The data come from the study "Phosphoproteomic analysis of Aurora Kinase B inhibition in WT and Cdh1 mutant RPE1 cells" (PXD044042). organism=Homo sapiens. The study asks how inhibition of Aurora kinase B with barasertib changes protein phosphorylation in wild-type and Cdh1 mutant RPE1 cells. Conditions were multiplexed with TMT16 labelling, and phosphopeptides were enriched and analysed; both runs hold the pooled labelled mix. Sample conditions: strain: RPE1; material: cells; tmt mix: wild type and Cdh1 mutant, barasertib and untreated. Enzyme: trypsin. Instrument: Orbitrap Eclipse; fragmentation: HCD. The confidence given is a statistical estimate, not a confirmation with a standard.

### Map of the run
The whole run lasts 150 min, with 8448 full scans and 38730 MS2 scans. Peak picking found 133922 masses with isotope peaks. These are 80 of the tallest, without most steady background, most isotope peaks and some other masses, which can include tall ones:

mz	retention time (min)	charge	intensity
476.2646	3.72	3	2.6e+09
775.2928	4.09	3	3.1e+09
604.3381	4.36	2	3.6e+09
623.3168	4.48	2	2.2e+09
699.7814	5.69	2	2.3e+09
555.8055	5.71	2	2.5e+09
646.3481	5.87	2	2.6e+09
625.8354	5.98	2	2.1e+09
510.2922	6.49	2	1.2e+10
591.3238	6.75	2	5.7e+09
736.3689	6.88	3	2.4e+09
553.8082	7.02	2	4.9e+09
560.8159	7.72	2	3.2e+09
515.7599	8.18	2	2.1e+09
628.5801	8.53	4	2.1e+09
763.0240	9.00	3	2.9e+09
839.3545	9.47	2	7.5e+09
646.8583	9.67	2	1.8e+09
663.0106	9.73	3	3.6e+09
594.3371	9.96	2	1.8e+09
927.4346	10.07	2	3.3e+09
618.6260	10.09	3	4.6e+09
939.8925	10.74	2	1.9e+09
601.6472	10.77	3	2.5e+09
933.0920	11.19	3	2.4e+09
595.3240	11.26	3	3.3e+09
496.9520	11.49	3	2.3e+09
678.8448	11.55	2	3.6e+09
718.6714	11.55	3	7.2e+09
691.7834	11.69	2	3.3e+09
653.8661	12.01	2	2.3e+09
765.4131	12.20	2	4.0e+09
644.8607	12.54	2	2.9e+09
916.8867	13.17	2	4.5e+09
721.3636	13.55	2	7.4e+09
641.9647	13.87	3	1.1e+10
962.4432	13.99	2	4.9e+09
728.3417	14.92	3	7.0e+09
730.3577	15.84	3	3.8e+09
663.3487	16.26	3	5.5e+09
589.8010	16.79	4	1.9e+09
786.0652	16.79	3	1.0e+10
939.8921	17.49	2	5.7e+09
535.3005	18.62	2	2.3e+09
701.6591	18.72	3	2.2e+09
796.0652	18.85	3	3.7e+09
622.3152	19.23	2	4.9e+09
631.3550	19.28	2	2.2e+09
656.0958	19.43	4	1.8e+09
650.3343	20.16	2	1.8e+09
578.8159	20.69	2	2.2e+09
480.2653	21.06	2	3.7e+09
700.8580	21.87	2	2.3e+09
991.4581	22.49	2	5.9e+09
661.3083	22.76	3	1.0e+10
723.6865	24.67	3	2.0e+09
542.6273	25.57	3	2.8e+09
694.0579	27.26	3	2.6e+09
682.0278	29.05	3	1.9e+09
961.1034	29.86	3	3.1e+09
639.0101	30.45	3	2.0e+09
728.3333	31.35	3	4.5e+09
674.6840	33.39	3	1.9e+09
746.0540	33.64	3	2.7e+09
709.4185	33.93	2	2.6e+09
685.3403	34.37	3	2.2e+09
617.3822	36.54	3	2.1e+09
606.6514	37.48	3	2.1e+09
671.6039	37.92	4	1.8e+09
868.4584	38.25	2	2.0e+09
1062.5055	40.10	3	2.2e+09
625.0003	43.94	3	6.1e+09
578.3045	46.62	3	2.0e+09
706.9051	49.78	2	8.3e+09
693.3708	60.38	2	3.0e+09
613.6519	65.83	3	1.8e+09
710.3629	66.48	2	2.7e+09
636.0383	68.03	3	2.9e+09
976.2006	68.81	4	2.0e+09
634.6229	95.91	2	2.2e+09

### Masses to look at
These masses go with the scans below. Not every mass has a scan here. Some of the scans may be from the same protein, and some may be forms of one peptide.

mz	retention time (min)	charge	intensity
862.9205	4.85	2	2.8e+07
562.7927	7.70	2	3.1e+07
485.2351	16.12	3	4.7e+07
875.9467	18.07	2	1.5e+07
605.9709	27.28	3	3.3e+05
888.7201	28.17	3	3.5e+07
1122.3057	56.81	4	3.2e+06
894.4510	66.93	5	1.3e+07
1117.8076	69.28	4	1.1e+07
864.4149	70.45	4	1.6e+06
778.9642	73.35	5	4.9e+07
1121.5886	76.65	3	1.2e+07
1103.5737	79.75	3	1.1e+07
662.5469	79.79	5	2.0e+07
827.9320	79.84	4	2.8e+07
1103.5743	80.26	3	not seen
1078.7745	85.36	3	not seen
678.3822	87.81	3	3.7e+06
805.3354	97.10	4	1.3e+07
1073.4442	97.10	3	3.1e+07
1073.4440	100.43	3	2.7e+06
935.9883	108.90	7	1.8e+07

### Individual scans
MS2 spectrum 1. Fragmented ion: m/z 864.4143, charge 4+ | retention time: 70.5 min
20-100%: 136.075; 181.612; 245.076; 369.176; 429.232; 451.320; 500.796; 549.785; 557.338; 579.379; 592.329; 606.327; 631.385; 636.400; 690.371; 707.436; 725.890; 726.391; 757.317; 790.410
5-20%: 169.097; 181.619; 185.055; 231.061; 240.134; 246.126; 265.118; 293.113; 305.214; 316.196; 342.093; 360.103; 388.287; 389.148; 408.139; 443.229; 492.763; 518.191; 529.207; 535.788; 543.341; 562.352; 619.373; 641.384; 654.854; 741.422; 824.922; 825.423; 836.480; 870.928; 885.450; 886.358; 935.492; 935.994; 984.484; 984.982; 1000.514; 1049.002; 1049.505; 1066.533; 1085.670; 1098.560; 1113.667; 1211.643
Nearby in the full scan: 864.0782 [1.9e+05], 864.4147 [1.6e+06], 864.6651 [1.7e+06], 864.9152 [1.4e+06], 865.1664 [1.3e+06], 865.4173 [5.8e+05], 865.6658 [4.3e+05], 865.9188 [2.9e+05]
Annotated peaks: y1 +K[TMTpro] (451.32) | y2 +Q (579.38) | y3 +G (636.40) | y4 +A (707.44) | y5 +E (836.48) | y7 +DD (1066.53) | b5 (885.45) | b5(2+) (443.23) | b6(2+) +V (492.76) | b7 +N (1098.56) | b7(2+) (549.79) | b8 +I (1211.64) | b8(2+) (606.33) | b9(2+) +P (654.85) | b10(2+) +A (690.37) | b11(2+) +A (725.89) | b12(2+) +E (790.41) | b15(2+) +C[Carbamidomethyl]LD (984.48) | b16(2+) +E (1049.00) | y2-17 (562.35) | y3-17 (619.37) | y7-17 (1049.51) | b3-98 (631.39) | b3-98(2+) (316.20) | b7-98(2+) (500.80) | b8-98 (1113.67) | b8-98(2+) (557.34) | b10-98(2+) (641.38) | b12-98(2+) (741.42) | b15-98(2+) (935.49) | internal PA (169.10) | internal DD (231.06) | internal PAA (240.13) | internal DE (245.08) | internal EY-28 (265.12) | internal EY (293.11) | internal EDD-18 (342.09) | internal EDD (360.10) | internal PAAE (369.18) | internal C[Carbamidomethyl]LD (389.15) | internal DEY (408.14) | internal EC[Carbamidomethyl]LD (518.19) | internal PAAEC[Carbamidomethyl] (529.21) | Imm-Y (136.08) | intact tag (305.21) | b11(2+) iso1 (726.39) | b15-98(2+) iso1 (935.99) | b15(2+) iso1 (984.98)
Candidate sequences:
#1 [TMTpro]-RS[Phospho]TGVVNIPAAEC[Carbamidomethyl]LDEYEDDEAGQK[TMTpro], 0.60
#2 [TMTpro]-RST[Phospho]GVVNIPAAEC[Carbamidomethyl]LDEYEDDEAGQK[TMTpro], 0.40
Same sequence; the site is what is uncertain.
From: PRKC apoptosis WT1 regulator protein (PAWR, Q96IZ0)

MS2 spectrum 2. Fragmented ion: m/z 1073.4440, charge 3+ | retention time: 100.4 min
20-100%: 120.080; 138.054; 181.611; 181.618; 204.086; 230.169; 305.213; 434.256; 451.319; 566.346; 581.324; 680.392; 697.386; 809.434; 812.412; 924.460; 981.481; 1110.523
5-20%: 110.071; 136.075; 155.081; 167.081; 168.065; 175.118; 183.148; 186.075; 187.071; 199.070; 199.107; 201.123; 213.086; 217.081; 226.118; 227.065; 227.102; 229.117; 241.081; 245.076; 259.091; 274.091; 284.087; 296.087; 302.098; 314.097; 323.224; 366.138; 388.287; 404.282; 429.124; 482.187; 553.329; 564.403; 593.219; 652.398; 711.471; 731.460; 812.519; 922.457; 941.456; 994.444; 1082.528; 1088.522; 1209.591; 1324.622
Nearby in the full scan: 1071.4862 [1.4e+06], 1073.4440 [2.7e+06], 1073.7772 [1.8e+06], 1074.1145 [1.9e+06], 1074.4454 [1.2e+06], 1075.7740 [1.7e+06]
Annotated peaks: y1 +K[TMTpro] (451.32) | y2 +D (566.35) | y3 +M (697.39) | y4 +D (812.41) | y5 +E (941.46) | y6 +F (1088.52) | b1 +[TMTpro]-E (434.26) | b2 +F (581.32) | b3 +V (680.39) | b4 +E (809.43) | b5 +D (924.46) | b6 +G (981.48) | b7 +E (1110.52) | b8 +V (1209.59) | b9 +D (1324.62) | a2 (553.33) | a3 (652.40) | a7 (1082.53) | internal GE (187.07) | internal VE-28 (201.12) | internal ED-28 (217.08) | internal ED-18 (227.07) | internal VE (229.12) | internal ED (245.08) | internal EDG-18 (284.09) | internal EDG (302.10) | Imm-F (120.08) | intact tag (305.21)
Candidate sequences:
#1 [TMTpro]-EFVEDGEVDES[Phospho]DIS[Phospho]DFEDMDK[TMTpro], 0.99
From: Protein MAK16 homolog (MAK16, Q9BXY0)

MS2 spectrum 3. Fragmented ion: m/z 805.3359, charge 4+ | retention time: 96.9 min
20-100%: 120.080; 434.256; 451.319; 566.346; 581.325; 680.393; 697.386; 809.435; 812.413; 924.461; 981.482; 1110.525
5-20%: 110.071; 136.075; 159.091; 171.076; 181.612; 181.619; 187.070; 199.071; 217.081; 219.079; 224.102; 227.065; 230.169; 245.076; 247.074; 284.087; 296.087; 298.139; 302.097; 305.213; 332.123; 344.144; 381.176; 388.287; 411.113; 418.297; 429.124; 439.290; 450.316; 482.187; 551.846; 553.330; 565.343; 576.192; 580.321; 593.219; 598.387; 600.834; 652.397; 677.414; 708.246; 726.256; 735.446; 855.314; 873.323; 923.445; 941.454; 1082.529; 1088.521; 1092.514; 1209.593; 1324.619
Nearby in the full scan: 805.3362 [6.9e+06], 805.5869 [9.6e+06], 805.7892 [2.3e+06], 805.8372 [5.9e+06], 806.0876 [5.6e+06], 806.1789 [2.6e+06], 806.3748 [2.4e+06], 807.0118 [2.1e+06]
Same neutral mass as scan 2, in a different charge state, but 3 min earlier. The peaks in common include scan 2's b8, b9, y1, y2, y3, y4, y5 and y6.
Annotated peaks: y1 +K[TMTpro] (451.32) | y2 +D (566.35) | y3 +M (697.39) | y4 +D (812.41) | y5 +E (941.45) | y6 +F (1088.52) | b1 +[TMTpro]-E (434.26) | b2 +F (581.33) | b3 +V (680.39) | b4 +E (809.44) | b5 +D (924.46) | b6 +G (981.48) | b7 +E (1110.53) | b8 +V (1209.59) | b9 +D (1324.62) | y5-18 (923.45) | b7-18 (1092.51) | a2 (553.33) | a3 (652.40) | a7 (1082.53) | internal GE (187.07) | internal ED-28 (217.08) | internal DM-28 (219.08) | internal ED-18 (227.07) | internal ED (245.08) | internal DM (247.07) | internal EDG-18 (284.09) | internal EDG (302.10) | internal VED (344.14) | Imm-F (120.08) | intact tag (305.21)
Candidate sequences:
#1 [TMTpro]-EFVEDGEVDES[Phospho]DIS[Phospho]DFEDMDK[TMTpro], 0.99
From: Protein MAK16 homolog (MAK16, Q9BXY0)

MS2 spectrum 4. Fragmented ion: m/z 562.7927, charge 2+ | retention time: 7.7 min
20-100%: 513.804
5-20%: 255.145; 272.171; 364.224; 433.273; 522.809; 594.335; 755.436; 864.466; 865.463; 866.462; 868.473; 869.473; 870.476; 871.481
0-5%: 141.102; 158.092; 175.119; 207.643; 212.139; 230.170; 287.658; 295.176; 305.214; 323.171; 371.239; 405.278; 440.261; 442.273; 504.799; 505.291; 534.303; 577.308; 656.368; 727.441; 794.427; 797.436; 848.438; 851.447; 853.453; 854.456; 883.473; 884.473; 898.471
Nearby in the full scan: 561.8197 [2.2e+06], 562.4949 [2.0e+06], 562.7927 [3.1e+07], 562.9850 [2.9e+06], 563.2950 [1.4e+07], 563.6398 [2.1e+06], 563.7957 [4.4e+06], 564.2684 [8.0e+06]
Annotated peaks: y1 +R (175.12) | y2 +P (272.17) | y3 +V (371.24) | b1 +[TMTpro]-Q (433.27) | y1-17 (158.09) | y2-17 (255.15) | y4-98 (440.26) | y6-98 (594.34) | b4-98 (656.37) | b5-98 (755.44) | a1 (405.28) | precursor-98(2+) (513.80) | intact tag (305.21)
Candidate sequences:
#1 [TMTpro]-QPGS[Phospho]VPR, 0.99
From: Disintegrin and metalloproteinase domain-containing protein 9 (ADAM9, Q13443)

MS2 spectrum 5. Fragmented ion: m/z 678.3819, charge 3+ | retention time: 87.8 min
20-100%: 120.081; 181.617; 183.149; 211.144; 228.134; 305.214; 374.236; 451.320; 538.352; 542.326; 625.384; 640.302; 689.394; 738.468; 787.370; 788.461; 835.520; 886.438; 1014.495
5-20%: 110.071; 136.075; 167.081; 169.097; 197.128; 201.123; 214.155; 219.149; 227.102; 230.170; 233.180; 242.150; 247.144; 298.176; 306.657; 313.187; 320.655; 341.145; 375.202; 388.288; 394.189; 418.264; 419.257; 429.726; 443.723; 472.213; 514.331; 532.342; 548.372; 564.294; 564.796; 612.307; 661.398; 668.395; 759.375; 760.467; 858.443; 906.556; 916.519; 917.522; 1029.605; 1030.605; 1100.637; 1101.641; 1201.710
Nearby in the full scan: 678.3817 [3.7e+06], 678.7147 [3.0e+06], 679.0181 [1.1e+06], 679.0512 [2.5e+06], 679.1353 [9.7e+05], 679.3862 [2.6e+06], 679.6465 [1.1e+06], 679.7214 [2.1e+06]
Annotated peaks: y1 +K[TMTpro] (451.32) | y2 +S (538.35) | y3 +S (625.38) | y4 +L (738.47) | y5 +P (835.52) | y5(2+) (418.26) | y6 +A (906.56) | b1 +[TMTpro]-S[Phospho] (472.21) | b3 +PA (640.30) | b4 +F (787.37) | b5 +V (886.44) | b6 +Q (1014.50) | b3-98 (542.33) | b4-98 (689.39) | b5-98 (788.46) | b6-98 (916.52) | b7-98 (1029.61) | b8-98 (1100.64) | a3 (612.31) | a4 (759.38) | a5 (858.44) | internal PA (169.10) | internal PL-28 (183.15) | internal LS (201.12) | internal PL (211.14) | internal QL-28 (214.16) | internal FV-28 (219.15) | internal VQ (228.13) | internal QL (242.15) | internal FV (247.14) | internal PLS (298.18) | internal QLA (313.19) | internal FVQ (375.20) | Imm-F (120.08) | intact tag (305.21) | b6-98 iso1 (917.52) | b8-98 iso1 (1101.64)
Candidate sequences:
#1 [TMTpro]-S[Phospho]PAFVQLAPLSSK[TMTpro], 0.99
From: Host cell factor 1 (HCFC1, P51610)

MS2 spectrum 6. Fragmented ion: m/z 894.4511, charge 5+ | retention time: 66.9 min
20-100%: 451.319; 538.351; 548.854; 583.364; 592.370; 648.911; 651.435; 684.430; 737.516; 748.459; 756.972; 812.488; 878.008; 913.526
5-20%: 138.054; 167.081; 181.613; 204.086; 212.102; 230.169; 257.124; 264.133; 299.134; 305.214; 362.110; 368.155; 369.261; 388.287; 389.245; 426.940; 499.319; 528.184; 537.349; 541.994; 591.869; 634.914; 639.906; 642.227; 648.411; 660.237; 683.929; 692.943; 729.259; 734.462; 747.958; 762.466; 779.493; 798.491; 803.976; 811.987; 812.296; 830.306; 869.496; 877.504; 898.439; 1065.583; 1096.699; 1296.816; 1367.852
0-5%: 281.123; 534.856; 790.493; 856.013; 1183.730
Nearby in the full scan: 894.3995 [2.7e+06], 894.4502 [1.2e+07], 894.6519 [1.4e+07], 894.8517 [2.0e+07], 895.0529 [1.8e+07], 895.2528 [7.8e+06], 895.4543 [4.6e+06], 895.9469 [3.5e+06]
Annotated peaks: y1 +K[TMTpro] (451.32) | y2 +S (538.35) | y3 +L (651.44) | y4 +Q (779.49) | y7 +GND (1065.58) | y15(2+) (898.44) | b1 +[TMTpro]-K[TMTpro] (737.52) | b1(2+) (369.26) | b3(2+) +PY (499.32) | b4 +V (1096.70) | b4(2+) (548.85) | b5 +S (1183.73) | b5(2+) (592.37) | b6 +L (1296.82) | b6(2+) (648.91) | b7 +A (1367.85) | b7(2+) (684.43) | b8(2+) +Q (748.46) | b9(2+) +Q (812.49) | b10(2+) +M (878.01) | b11(2+) +A (913.53) | y4-17 (762.47) | b5-18(2+) (583.36) | b6-18(2+) (639.91) | b9-17(2+) (803.98) | b10-17(2+) (869.50) | internal PN (212.10) | internal QQ (257.12) | internal PSN-18 (281.12) | internal PSN (299.13) | internal PPS[Phospho] (362.11) | internal PPS[Phospho]PSN (660.24) | intact tag (305.21)
Candidate sequences:
#1 [TMTpro]-K[TMTpro]PYVSLAQQMAPPS[Phospho]PSNSTPNSSSGSNGNDQLSK[TMTpro], 0.45
#2 [TMTpro]-K[TMTpro]PYVSLAQQMAPPSPSNST[Phospho]PNSSSGSNGNDQLSK[TMTpro], 0.20
#3 [TMTpro]-K[TMTpro]PYVSLAQQMAPPSPS[Phospho]NSTPNSSSGSNGNDQLSK[TMTpro], 0.10
#4 [TMTpro]-K[TMTpro]PYVSLAQQMAPPSPSNS[Phospho]TPNSSSGSNGNDQLSK[TMTpro], 0.10
Same sequence; the site is what is uncertain.
From: RNA-binding motif, single-stranded-interacting protein 2 (RBMS2, Q15434)

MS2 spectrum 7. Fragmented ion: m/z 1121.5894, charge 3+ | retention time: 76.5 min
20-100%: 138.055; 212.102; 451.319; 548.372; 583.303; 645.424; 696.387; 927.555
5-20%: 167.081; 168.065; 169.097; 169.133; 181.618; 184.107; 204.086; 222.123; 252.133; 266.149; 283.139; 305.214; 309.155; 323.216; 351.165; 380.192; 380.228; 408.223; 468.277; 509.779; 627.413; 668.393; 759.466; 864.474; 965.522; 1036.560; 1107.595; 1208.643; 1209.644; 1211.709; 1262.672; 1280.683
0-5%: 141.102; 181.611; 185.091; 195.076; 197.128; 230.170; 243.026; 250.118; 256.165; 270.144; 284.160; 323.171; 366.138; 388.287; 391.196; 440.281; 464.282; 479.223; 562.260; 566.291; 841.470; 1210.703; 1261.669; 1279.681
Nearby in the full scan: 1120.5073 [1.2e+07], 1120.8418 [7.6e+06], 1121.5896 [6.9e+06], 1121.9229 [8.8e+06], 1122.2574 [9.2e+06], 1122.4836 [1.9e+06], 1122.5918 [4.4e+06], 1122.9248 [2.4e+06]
Annotated peaks: y1 +K[TMTpro] (451.32) | y2 +P (548.37) | y3 +P (645.42) | y3(2+) (323.22) | y4 +N (759.47) | y6 +PA (927.56) | y6(2+) (464.28) | y9 +PSV (1210.70) | b1 +[TMTpro]-Y (468.28) | b2 +D (583.30) | b3 +I (696.39) | b5 +PA (864.47) | b6 +T (965.52) | b7 +A (1036.56) | b8 +A (1107.60) | b9 +T (1208.64) | b10 +A (1279.68) | y3-18 (627.41) | b10-18 (1261.67) | a1 (440.28) | a3 (668.39) | internal PA-28 (141.10) | internal PS-18 (167.08) | internal PA (169.10) | internal PV-28 (169.13) | internal PN-28 (184.11) | internal PS (185.09) | internal PV (197.13) | internal PN (212.10) | internal PAT-18 (252.13) | internal VPS-18 (266.15) | internal PAT (270.14) | internal PAN (283.14) | internal VPS (284.16) | internal PNP (309.16) | internal PANP (380.19) | internal PNPV (408.22) | internal PSVPAN (566.29) | intact tag (305.21) | b9 iso1 (1209.64) | b10 iso1 (1280.68)
Candidate sequences:
#1 [TMTpro]-YDIPATAATATS[Phospho]PTPNPVPSVPANPPK[TMTpro], 0.70
#2 [TMTpro]-YDIPATAATATSPT[Phospho]PNPVPSVPANPPK[TMTpro], 0.20
#3 [TMTpro]-YDIPATAATAT[Phospho]SPTPNPVPSVPANPPK[TMTpro], 0.05
Same sequence; the site is what is uncertain.
From: Host cell factor 1 (HCFC1, P51610)

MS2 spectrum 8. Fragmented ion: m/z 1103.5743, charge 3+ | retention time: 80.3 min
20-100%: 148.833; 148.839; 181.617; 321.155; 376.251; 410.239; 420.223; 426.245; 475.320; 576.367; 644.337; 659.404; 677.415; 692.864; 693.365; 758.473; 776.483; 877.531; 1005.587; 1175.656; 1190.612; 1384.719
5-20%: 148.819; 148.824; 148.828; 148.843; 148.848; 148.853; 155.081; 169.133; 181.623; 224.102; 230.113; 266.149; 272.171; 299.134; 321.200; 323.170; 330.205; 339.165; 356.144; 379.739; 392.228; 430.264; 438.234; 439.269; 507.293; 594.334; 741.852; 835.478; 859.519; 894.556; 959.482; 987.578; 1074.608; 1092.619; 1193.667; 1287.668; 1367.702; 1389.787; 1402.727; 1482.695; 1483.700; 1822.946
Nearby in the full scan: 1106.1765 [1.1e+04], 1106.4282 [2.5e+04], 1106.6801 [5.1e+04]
Annotated peaks: y2 +PR (272.17) | y4 +PG (426.25) | y13 (1482.70) | y13(2+) (741.85) | b1 +[TMTpro]-A (376.25) | b2 +V (475.32) | b3 +T (576.37) | b4 +T (677.42) | b5 +V (776.48) | b6 +T (877.53) | b7 +Q (1005.59) | b8 +S (1092.62) | b9 +T (1193.67) | b11 +PV (1389.79) | y6-98 (594.33) | y8-98 (835.48) | y11-98 (1190.61) | y12-98 (1287.67) | y12-98(2+) (644.34) | y13-98 (1384.72) | y13-98(2+) (692.86) | b4-18 (659.40) | b5-18 (758.47) | b6-18 (859.52) | b7-18 (987.58) | b8-18 (1074.61) | b9-18 (1175.66) | internal PG (155.08) | internal TQ (230.11) | internal PGPS (339.17) | internal PEE (356.14) | internal PGPSV (438.23) | y13-98(2+) iso1 (693.37) | y13 iso1 (1483.70)
Candidate sequences:
#1 [TMTpro]-AVTTVTQSTPVPGPSVPPPEELQVS[Phospho]PGPR, 0.99
From: Host cell factor 1 (HCFC1, P51610)

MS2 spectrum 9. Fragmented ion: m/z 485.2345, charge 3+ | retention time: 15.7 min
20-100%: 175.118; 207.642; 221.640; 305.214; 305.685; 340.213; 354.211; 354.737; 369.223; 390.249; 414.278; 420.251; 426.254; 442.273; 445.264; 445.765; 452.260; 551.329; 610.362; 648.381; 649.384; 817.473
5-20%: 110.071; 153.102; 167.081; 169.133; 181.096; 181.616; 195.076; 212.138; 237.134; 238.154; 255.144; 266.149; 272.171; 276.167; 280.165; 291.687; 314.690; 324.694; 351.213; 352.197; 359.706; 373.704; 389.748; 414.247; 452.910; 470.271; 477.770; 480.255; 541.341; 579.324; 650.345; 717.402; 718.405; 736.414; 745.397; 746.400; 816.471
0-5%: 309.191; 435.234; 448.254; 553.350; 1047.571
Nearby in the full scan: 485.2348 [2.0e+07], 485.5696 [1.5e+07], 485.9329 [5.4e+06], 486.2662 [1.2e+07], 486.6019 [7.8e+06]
Annotated peaks: y1 +R (175.12) | y2 +P (272.17) | y3 +P (369.22) | b1 +[TMTpro]-H (442.27) | b1(2+) (221.64) | b2 +V (541.34) | y2-17 (255.14) | y3-18 (351.21) | y3-17 (352.20) | y4-98 (452.26) | y5-98 (551.33) | y5-98(2+) (276.17) | y6-98 (648.38) | y6-98(2+) (324.69) | b3-98 (610.36) | b3-98(2+) (305.69) | b4-98(2+) (354.21) | a1 (414.28) | Imm-H (110.07) | intact tag (305.21)
Candidate sequences:
#1 [TMTpro]-HVS[Phospho]PVT[Phospho]PPR, 0.99
From: Disintegrin and metalloproteinase domain-containing protein 9 (ADAM9, Q13443)

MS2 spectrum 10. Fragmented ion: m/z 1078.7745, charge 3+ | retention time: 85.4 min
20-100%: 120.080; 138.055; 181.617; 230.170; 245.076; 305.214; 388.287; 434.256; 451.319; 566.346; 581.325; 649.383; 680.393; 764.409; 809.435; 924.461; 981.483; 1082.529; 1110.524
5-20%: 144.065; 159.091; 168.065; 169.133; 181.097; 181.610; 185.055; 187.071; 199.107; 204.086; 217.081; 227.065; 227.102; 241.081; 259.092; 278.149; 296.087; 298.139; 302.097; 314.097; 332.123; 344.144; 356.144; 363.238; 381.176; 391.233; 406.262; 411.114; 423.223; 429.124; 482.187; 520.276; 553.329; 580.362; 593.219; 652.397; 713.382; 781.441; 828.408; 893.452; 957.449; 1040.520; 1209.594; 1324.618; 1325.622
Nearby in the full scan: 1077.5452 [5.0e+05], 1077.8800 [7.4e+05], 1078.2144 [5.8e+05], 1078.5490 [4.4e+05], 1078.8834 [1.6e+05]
Compared with scan 3, this peptide measures about 15.99 Da heavier. Recurring here: that scan's b4, b5, b6, b7, b8, b9, y1 and y2. Shifted by that mass: scan 3's y3 to 713.38, y4 to 828.41, y5 to 957.45.
Annotated peaks: y1 +K[TMTpro] (451.32) | y2 +D (566.35) | y3 +M[Oxidation] (713.38) | y4 +D (828.41) | y5 +E (957.45) | b1 +[TMTpro]-E (434.26) | b2 +F (581.33) | b3 +V (680.39) | b4 +E (809.44) | b5 +D (924.46) | b6 +G (981.48) | b7 +E (1110.52) | b8 +V (1209.59) | b9 +D (1324.62) | y3-64 (649.38) | y4-64 (764.41) | y5-64 (893.45) | y6-64 (1040.52) | a1 (406.26) | a2 (553.33) | a3 (652.40) | a4 (781.44) | a7 (1082.53) | internal GE (187.07) | internal ED-28 (217.08) | internal ED-18 (227.07) | internal ED (245.08) | internal EDG (302.10) | internal VED (344.14) | Imm-F (120.08) | intact tag (305.21) | b9 iso1 (1325.62)
Candidate sequences:
#1 [TMTpro]-EFVEDGEVDES[Phospho]DIS[Phospho]DFEDM[Oxidation]DK[TMTpro], 0.99
From: Protein MAK16 homolog (MAK16, Q9BXY0)

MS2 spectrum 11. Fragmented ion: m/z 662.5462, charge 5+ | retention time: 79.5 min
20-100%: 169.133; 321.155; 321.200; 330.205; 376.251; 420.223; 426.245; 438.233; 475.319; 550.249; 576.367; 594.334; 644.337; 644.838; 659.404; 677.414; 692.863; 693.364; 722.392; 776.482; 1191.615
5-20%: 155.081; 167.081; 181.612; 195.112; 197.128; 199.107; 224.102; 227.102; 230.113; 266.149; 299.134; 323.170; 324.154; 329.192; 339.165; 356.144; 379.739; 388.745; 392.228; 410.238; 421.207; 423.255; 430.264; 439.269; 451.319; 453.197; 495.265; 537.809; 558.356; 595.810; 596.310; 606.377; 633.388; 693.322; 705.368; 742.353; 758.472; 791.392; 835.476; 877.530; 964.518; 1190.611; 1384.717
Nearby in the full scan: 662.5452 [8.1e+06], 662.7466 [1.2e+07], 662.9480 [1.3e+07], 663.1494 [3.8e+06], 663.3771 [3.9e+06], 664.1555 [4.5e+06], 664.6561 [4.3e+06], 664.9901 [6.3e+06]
The same neutral mass as scan 8, at another charge. Shared peaks include scan 8's b1, b2, b3, b4, b5, b6 and y4.
Annotated peaks: y3 +GPR (329.19) | y4 +P (426.25) | y12(2+) (693.32) | y14(2+) +VP (791.39) | b1 +[TMTpro]-A (376.25) | b2 +V (475.32) | b3 +T (576.37) | b4 +T (677.41) | b5 +V (776.48) | b6 +T (877.53) | y5-98 (495.27) | y6-98 (594.33) | y7-98 (722.39) | y8-98 (835.48) | y9-98 (964.52) | y11-98 (1190.61) | y11-98(2+) (595.81) | y12-98(2+) (644.34) | y13-98 (1384.72) | y13-98(2+) (692.86) | b3-18 (558.36) | b4-18 (659.40) | b5-18 (758.47) | internal PG (155.08) | internal PV-28 (169.13) | internal PP (195.11) | internal PV (197.13) | internal TP (199.11) | internal PE (227.10) | internal TQ (230.11) | internal PPE (324.15) | internal PGPS (339.17) | internal PEE (356.14) | internal PPPE (421.21) | internal PGPSV (438.23) | internal PPEE (453.20) | internal PPPEE (550.25) | y11-98(2+) iso1 (596.31) | y12-98(2+) iso1 (644.84) | y13-98(2+) iso1 (693.36) | y11-98 iso1 (1191.62)
Candidate sequences:
#1 [TMTpro]-AVTTVTQSTPVPGPSVPPPEELQVS[Phospho]PGPR, 0.99
From: Host cell factor 1 (HCFC1, P51610)

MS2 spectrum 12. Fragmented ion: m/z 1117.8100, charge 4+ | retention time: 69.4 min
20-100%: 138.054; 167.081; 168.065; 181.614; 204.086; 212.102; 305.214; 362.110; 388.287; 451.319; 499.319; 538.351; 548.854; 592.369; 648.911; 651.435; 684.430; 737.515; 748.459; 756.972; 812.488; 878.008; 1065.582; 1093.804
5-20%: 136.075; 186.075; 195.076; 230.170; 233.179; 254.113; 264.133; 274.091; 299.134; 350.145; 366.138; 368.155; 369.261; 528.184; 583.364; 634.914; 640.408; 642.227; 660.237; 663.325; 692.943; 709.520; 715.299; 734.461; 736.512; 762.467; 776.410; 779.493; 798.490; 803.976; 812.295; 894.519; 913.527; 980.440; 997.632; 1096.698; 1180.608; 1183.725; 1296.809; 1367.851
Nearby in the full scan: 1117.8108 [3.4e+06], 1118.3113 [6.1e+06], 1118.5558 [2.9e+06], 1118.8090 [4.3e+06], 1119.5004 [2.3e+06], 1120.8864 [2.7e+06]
Annotated peaks: y1 +K[TMTpro] (451.32) | y2 +S (538.35) | y3 +L (651.44) | y4 +Q (779.49) | y5 +D (894.52) | y7 +GN (1065.58) | b1 +[TMTpro]-K[TMTpro] (737.52) | b1(2+) (369.26) | b3 +PY (997.63) | b3(2+) (499.32) | b4 +V (1096.70) | b4(2+) (548.85) | b5 +S (1183.73) | b5(2+) (592.37) | b6 +L (1296.81) | b6(2+) (648.91) | b7 +A (1367.85) | b7(2+) (684.43) | b8(2+) +Q (748.46) | b9(2+) +Q (812.49) | b10(2+) +M (878.01) | b11(2+) +A (913.53) | y4-17 (762.47) | b5-18(2+) (583.36) | b9-17(2+) (803.98) | a1 (709.52) | internal PN (212.10) | internal PSN (299.13) | internal PPS[Phospho] (362.11) | internal PPS[Phospho]PSN (660.24) | Imm-Y (136.08) | intact tag (305.21)
Candidate sequences:
#1 [TMTpro]-K[TMTpro]PYVSLAQQMAPPS[Phospho]PSNSTPNSSSGSNGNDQLSK[TMTpro], 0.35
#2 [TMTpro]-K[TMTpro]PYVSLAQQMAPPSPSNST[Phospho]PNSSSGSNGNDQLSK[TMTpro], 0.15
#3 [TMTpro]-K[TMTpro]PYVSLAQQMAPPSPSNS[Phospho]TPNSSSGSNGNDQLSK[TMTpro], 0.05
#4 [TMTpro]-K[TMTpro]PYVSLAQQMAPPSPS[Phospho]NSTPNSSSGSNGNDQLSK[TMTpro], 0.05
Same sequence; the site is what is uncertain.
From: RNA-binding motif, single-stranded-interacting protein 2 (RBMS2, Q15434), if the peptide is right

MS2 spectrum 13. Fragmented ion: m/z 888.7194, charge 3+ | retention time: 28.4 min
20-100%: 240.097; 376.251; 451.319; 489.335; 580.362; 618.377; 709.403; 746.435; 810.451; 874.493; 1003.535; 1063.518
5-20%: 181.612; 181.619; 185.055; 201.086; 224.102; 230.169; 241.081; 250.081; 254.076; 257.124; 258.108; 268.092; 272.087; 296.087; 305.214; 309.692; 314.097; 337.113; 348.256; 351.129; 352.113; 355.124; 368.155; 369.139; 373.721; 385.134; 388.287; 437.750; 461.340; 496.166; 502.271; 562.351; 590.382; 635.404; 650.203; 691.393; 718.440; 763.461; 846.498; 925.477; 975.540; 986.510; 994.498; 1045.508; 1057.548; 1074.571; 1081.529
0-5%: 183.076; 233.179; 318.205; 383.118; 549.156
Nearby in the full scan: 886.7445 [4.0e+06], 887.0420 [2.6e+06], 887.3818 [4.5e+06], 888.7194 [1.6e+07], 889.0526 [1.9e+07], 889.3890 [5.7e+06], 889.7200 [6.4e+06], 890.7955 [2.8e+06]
Annotated peaks: y1 +K[TMTpro] (451.32) | y2 +E (580.36) | y3 +E (709.40) | y4 +T (810.45) | y5 +D (925.48) | b1 +[TMTpro]-A (376.25) | b2 +L (489.34) | b3 +E (618.38) | b4 +Q (746.44) | b5 +Q (874.49) | b6 +E (1003.54) | b7 +A (1074.57) | y2-18 (562.35) | y3-18 (691.39) | y6-98 (994.50) | y7-98 (1081.53) | b6-17 (986.51) | b7-17 (1057.55) | a1 (348.26) | a2 (461.34) | a3 (590.38) | a4 (718.44) | a5 (846.50) | a6 (975.54) | internal EA-18 (183.08) | internal EA (201.09) | internal EQ-18 (240.10) | internal QQ (257.12) | internal EQ (258.11) | intact tag (305.21)
Candidate sequences:
#1 [TMTpro]-ALEQQEAES[Phospho]DSS[Phospho]DTEEK[TMTpro], 0.70
#2 [TMTpro]-ALEQQEAES[Phospho]DS[Phospho]SDTEEK[TMTpro], 0.20
#3 [TMTpro]-ALEQQEAESDS[Phospho]S[Phospho]DTEEK[TMTpro], 0.05
Same sequence; the site is what is uncertain.
From: Protein MAK16 homolog (MAK16, Q9BXY0)

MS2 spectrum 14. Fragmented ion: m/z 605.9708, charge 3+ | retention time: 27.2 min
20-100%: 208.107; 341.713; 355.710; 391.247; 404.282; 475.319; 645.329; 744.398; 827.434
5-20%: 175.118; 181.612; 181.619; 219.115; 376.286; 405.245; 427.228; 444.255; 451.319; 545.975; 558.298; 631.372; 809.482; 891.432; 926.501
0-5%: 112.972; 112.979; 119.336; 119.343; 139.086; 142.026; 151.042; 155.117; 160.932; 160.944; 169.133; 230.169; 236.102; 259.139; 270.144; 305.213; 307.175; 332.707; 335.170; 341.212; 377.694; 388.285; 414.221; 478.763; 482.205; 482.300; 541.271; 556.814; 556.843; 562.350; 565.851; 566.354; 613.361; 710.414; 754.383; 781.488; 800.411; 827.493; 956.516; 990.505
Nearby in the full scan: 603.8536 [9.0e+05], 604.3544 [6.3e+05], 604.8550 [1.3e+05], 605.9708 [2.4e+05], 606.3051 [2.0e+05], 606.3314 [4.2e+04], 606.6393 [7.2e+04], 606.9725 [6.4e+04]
Annotated peaks: y1 +R (175.12) | y4 +PAT (444.26) | y5 +N (558.30) | y6 +S (645.33) | y7 +V (744.40) | y8 +M[Oxidation] (891.43) | y9 +V (990.51) | b1 +[TMTpro]-V (404.28) | b2 +A (475.32) | b3 +S (562.35) | y2-17 (259.14) | y4-17 (427.23) | y5-17 (541.27) | y8-64 (827.43) | y9-64 (926.50) | b4-98 (631.37) | b6-98 (827.49) | a1 (376.29) | internal PAT (270.14) | intact tag (305.21)
Candidate sequences:
#1 [TMTpro]-VASS[Phospho]PVM[Oxidation]VSNPATR, 0.99
From: Host cell factor 1 (HCFC1, P51610)

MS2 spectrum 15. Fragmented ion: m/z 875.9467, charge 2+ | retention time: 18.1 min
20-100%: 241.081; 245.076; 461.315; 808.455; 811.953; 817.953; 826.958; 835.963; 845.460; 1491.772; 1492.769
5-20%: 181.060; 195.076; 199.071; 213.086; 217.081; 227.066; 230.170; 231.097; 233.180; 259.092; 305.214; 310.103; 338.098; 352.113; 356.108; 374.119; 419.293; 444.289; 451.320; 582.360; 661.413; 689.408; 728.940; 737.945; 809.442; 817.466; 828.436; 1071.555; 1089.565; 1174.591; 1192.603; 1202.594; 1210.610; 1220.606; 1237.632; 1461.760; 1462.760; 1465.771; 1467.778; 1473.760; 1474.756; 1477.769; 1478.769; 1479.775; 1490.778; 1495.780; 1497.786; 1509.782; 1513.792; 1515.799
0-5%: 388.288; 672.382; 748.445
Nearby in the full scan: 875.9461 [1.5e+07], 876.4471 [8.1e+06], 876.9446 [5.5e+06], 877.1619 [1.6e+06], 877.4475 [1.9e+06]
Annotated peaks: y1 +K[TMTpro] (451.32) | y2 +M (582.36) | y4 +PE (808.46) | b1 +[TMTpro]-R (461.32) | b3 +PM (689.41) | y8-98 (1192.60) | b3-17 (672.38) | b5-98 (845.46) | b7-98 (1071.56) | b8-98 (1202.59) | a3 (661.41) | precursor-98(2+) (826.96) | intact tag (305.21)
Candidate sequences:
#1 [TMTpro]-RPMSS[Phospho]PEMK[TMTpro], 0.90
#2 [TMTpro]-RPMS[Phospho]SPEMK[TMTpro], 0.10
Same sequence; the site is what is uncertain.
From: Host cell factor 1 (HCFC1, P51610)

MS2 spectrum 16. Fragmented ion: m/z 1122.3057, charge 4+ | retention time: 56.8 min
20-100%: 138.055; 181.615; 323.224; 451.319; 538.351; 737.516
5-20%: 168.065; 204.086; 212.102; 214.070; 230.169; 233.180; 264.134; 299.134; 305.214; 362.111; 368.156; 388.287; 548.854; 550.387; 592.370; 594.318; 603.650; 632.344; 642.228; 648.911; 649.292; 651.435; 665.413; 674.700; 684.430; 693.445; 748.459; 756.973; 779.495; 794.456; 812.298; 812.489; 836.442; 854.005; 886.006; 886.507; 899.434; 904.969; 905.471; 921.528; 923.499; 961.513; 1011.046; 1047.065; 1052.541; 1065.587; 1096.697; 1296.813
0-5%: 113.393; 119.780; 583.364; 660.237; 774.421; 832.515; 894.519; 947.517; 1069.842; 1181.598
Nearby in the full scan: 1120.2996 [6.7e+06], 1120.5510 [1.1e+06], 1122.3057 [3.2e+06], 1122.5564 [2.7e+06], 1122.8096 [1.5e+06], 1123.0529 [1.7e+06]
Annotated peaks: y1 +K[TMTpro] (451.32) | y2 +S (538.35) | y3 +L (651.44) | y4 +Q (779.50) | y5 +D (894.52) | y7 +GN (1065.59) | b1 +[TMTpro]-K[TMTpro] (737.52) | b4 +PYV (1096.70) | b4(2+) (548.85) | b5(2+) +S (592.37) | b6 +L (1296.81) | b6(2+) (648.91) | b7(2+) +A (684.43) | b8(2+) +Q (748.46) | b9(2+) +Q (812.49) | b10(2+) +M[Oxidation] (886.01) | b11(2+) +A (921.53) | b5-18(2+) (583.36) | internal PSN (299.13) | internal PPS[Phospho] (362.11) | internal PPS[Phospho]PSN (660.24) | intact tag (305.21) | b10(2+) iso1 (886.51)
Candidate sequences:
#1 [TMTpro]-K[TMTpro]PYVSLAQQM[Oxidation]APPS[Phospho]PSNSTPNSSSGSN[Deamidated]GNDQLSK[TMTpro] with an M+1 precursor, 0.60
#2 [TMTpro]-K[TMTpro]PYVSLAQQM[Oxidation]APPS[Phospho]PSNSTPN[Deamidated]SSSGSNGNDQLSK[TMTpro] with an M+1 precursor, 0.15
#3 [TMTpro]-K[TMTpro]PYVSLAQQM[Oxidation]APPS[Phospho]PSN[Deamidated]STPNSSSGSNGNDQLSK[TMTpro] with an M+1 precursor, 0.15
From: RNA-binding motif, single-stranded-interacting protein 2 (RBMS2, Q15434)

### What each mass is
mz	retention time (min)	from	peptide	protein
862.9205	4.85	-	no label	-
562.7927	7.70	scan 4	[TMTpro]-QPGS[Phospho]VPR	ADAM9
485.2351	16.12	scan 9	[TMTpro]-HVS[Phospho]PVT[Phospho]PPR	ADAM9
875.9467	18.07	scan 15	[TMTpro]-RPMSS[Phospho]PEMK[TMTpro] (site uncertain)	HCFC1
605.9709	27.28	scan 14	[TMTpro]-VASS[Phospho]PVM[Oxidation]VSNPATR	HCFC1
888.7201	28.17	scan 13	[TMTpro]-ALEQQEAES[Phospho]DSS[Phospho]DTEEK[TMTpro] (site uncertain)	MAK16
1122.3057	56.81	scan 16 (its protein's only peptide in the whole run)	[TMTpro]-K[TMTpro]PYVSLAQQM[Oxidation]APPS[Phospho]PSNSTPNSSSGSN[Deamidated]GNDQLSK[TMTpro] with an M+1 precursor (uncertain)	RBMS2 (rests on one peptide)
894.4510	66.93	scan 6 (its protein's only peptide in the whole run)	[TMTpro]-K[TMTpro]PYVSLAQQMAPPS[Phospho]PSNSTPNSSSGSNGNDQLSK[TMTpro] (site uncertain)	RBMS2 (rests on one peptide)
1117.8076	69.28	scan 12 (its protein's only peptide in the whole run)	[TMTpro]-K[TMTpro]PYVSLAQQMAPPS[Phospho]PSNSTPNSSSGSNGNDQLSK[TMTpro] (only a guess)	RBMS2, if the peptide is right (rests on one peptide)
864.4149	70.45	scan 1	[TMTpro]-RS[Phospho]TGVVNIPAAEC[Carbamidomethyl]LDEYEDDEAGQK[TMTpro] (site uncertain)	PAWR
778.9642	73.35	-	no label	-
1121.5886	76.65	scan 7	[TMTpro]-YDIPATAATATS[Phospho]PTPNPVPSVPANPPK[TMTpro] (site uncertain)	HCFC1
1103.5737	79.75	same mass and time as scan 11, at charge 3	[TMTpro]-AVTTVTQSTPVPGPSVPPPEELQVS[Phospho]PGPR	HCFC1
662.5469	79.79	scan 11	[TMTpro]-AVTTVTQSTPVPGPSVPPPEELQVS[Phospho]PGPR	HCFC1
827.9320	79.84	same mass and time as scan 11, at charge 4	[TMTpro]-AVTTVTQSTPVPGPSVPPPEELQVS[Phospho]PGPR	HCFC1
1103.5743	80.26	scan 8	[TMTpro]-AVTTVTQSTPVPGPSVPPPEELQVS[Phospho]PGPR	HCFC1
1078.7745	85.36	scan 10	[TMTpro]-EFVEDGEVDES[Phospho]DIS[Phospho]DFEDM[Oxidation]DK[TMTpro]	MAK16
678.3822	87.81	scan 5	[TMTpro]-S[Phospho]PAFVQLAPLSSK[TMTpro]	HCFC1
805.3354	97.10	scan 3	[TMTpro]-EFVEDGEVDES[Phospho]DIS[Phospho]DFEDMDK[TMTpro]	MAK16
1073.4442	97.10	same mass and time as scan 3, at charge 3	[TMTpro]-EFVEDGEVDES[Phospho]DIS[Phospho]DFEDMDK[TMTpro]	MAK16
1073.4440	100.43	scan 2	[TMTpro]-EFVEDGEVDES[Phospho]DIS[Phospho]DFEDMDK[TMTpro]	MAK16
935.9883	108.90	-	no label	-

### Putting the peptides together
- Scans 2, 3, 10 and 13: 2 peptides of Protein MAK16 homolog (MAK16, Q9BXY0). These scans cover residues 189-205 and 219-239 of its 300 residues.
- Scans 4 and 9: 2 peptides of Disintegrin and metalloproteinase domain-containing protein 9 (ADAM9, Q13443). These scans cover residues 749-764 of its 819 residues.
- Scans 5, 7, 8, 11, 14 and 15: 5 peptides of Host cell factor 1 (HCFC1, P51610). These scans cover residues 400-426, 595-608, 1205-1217, 1483-1511 and 2016-2024 of its 2035 residues.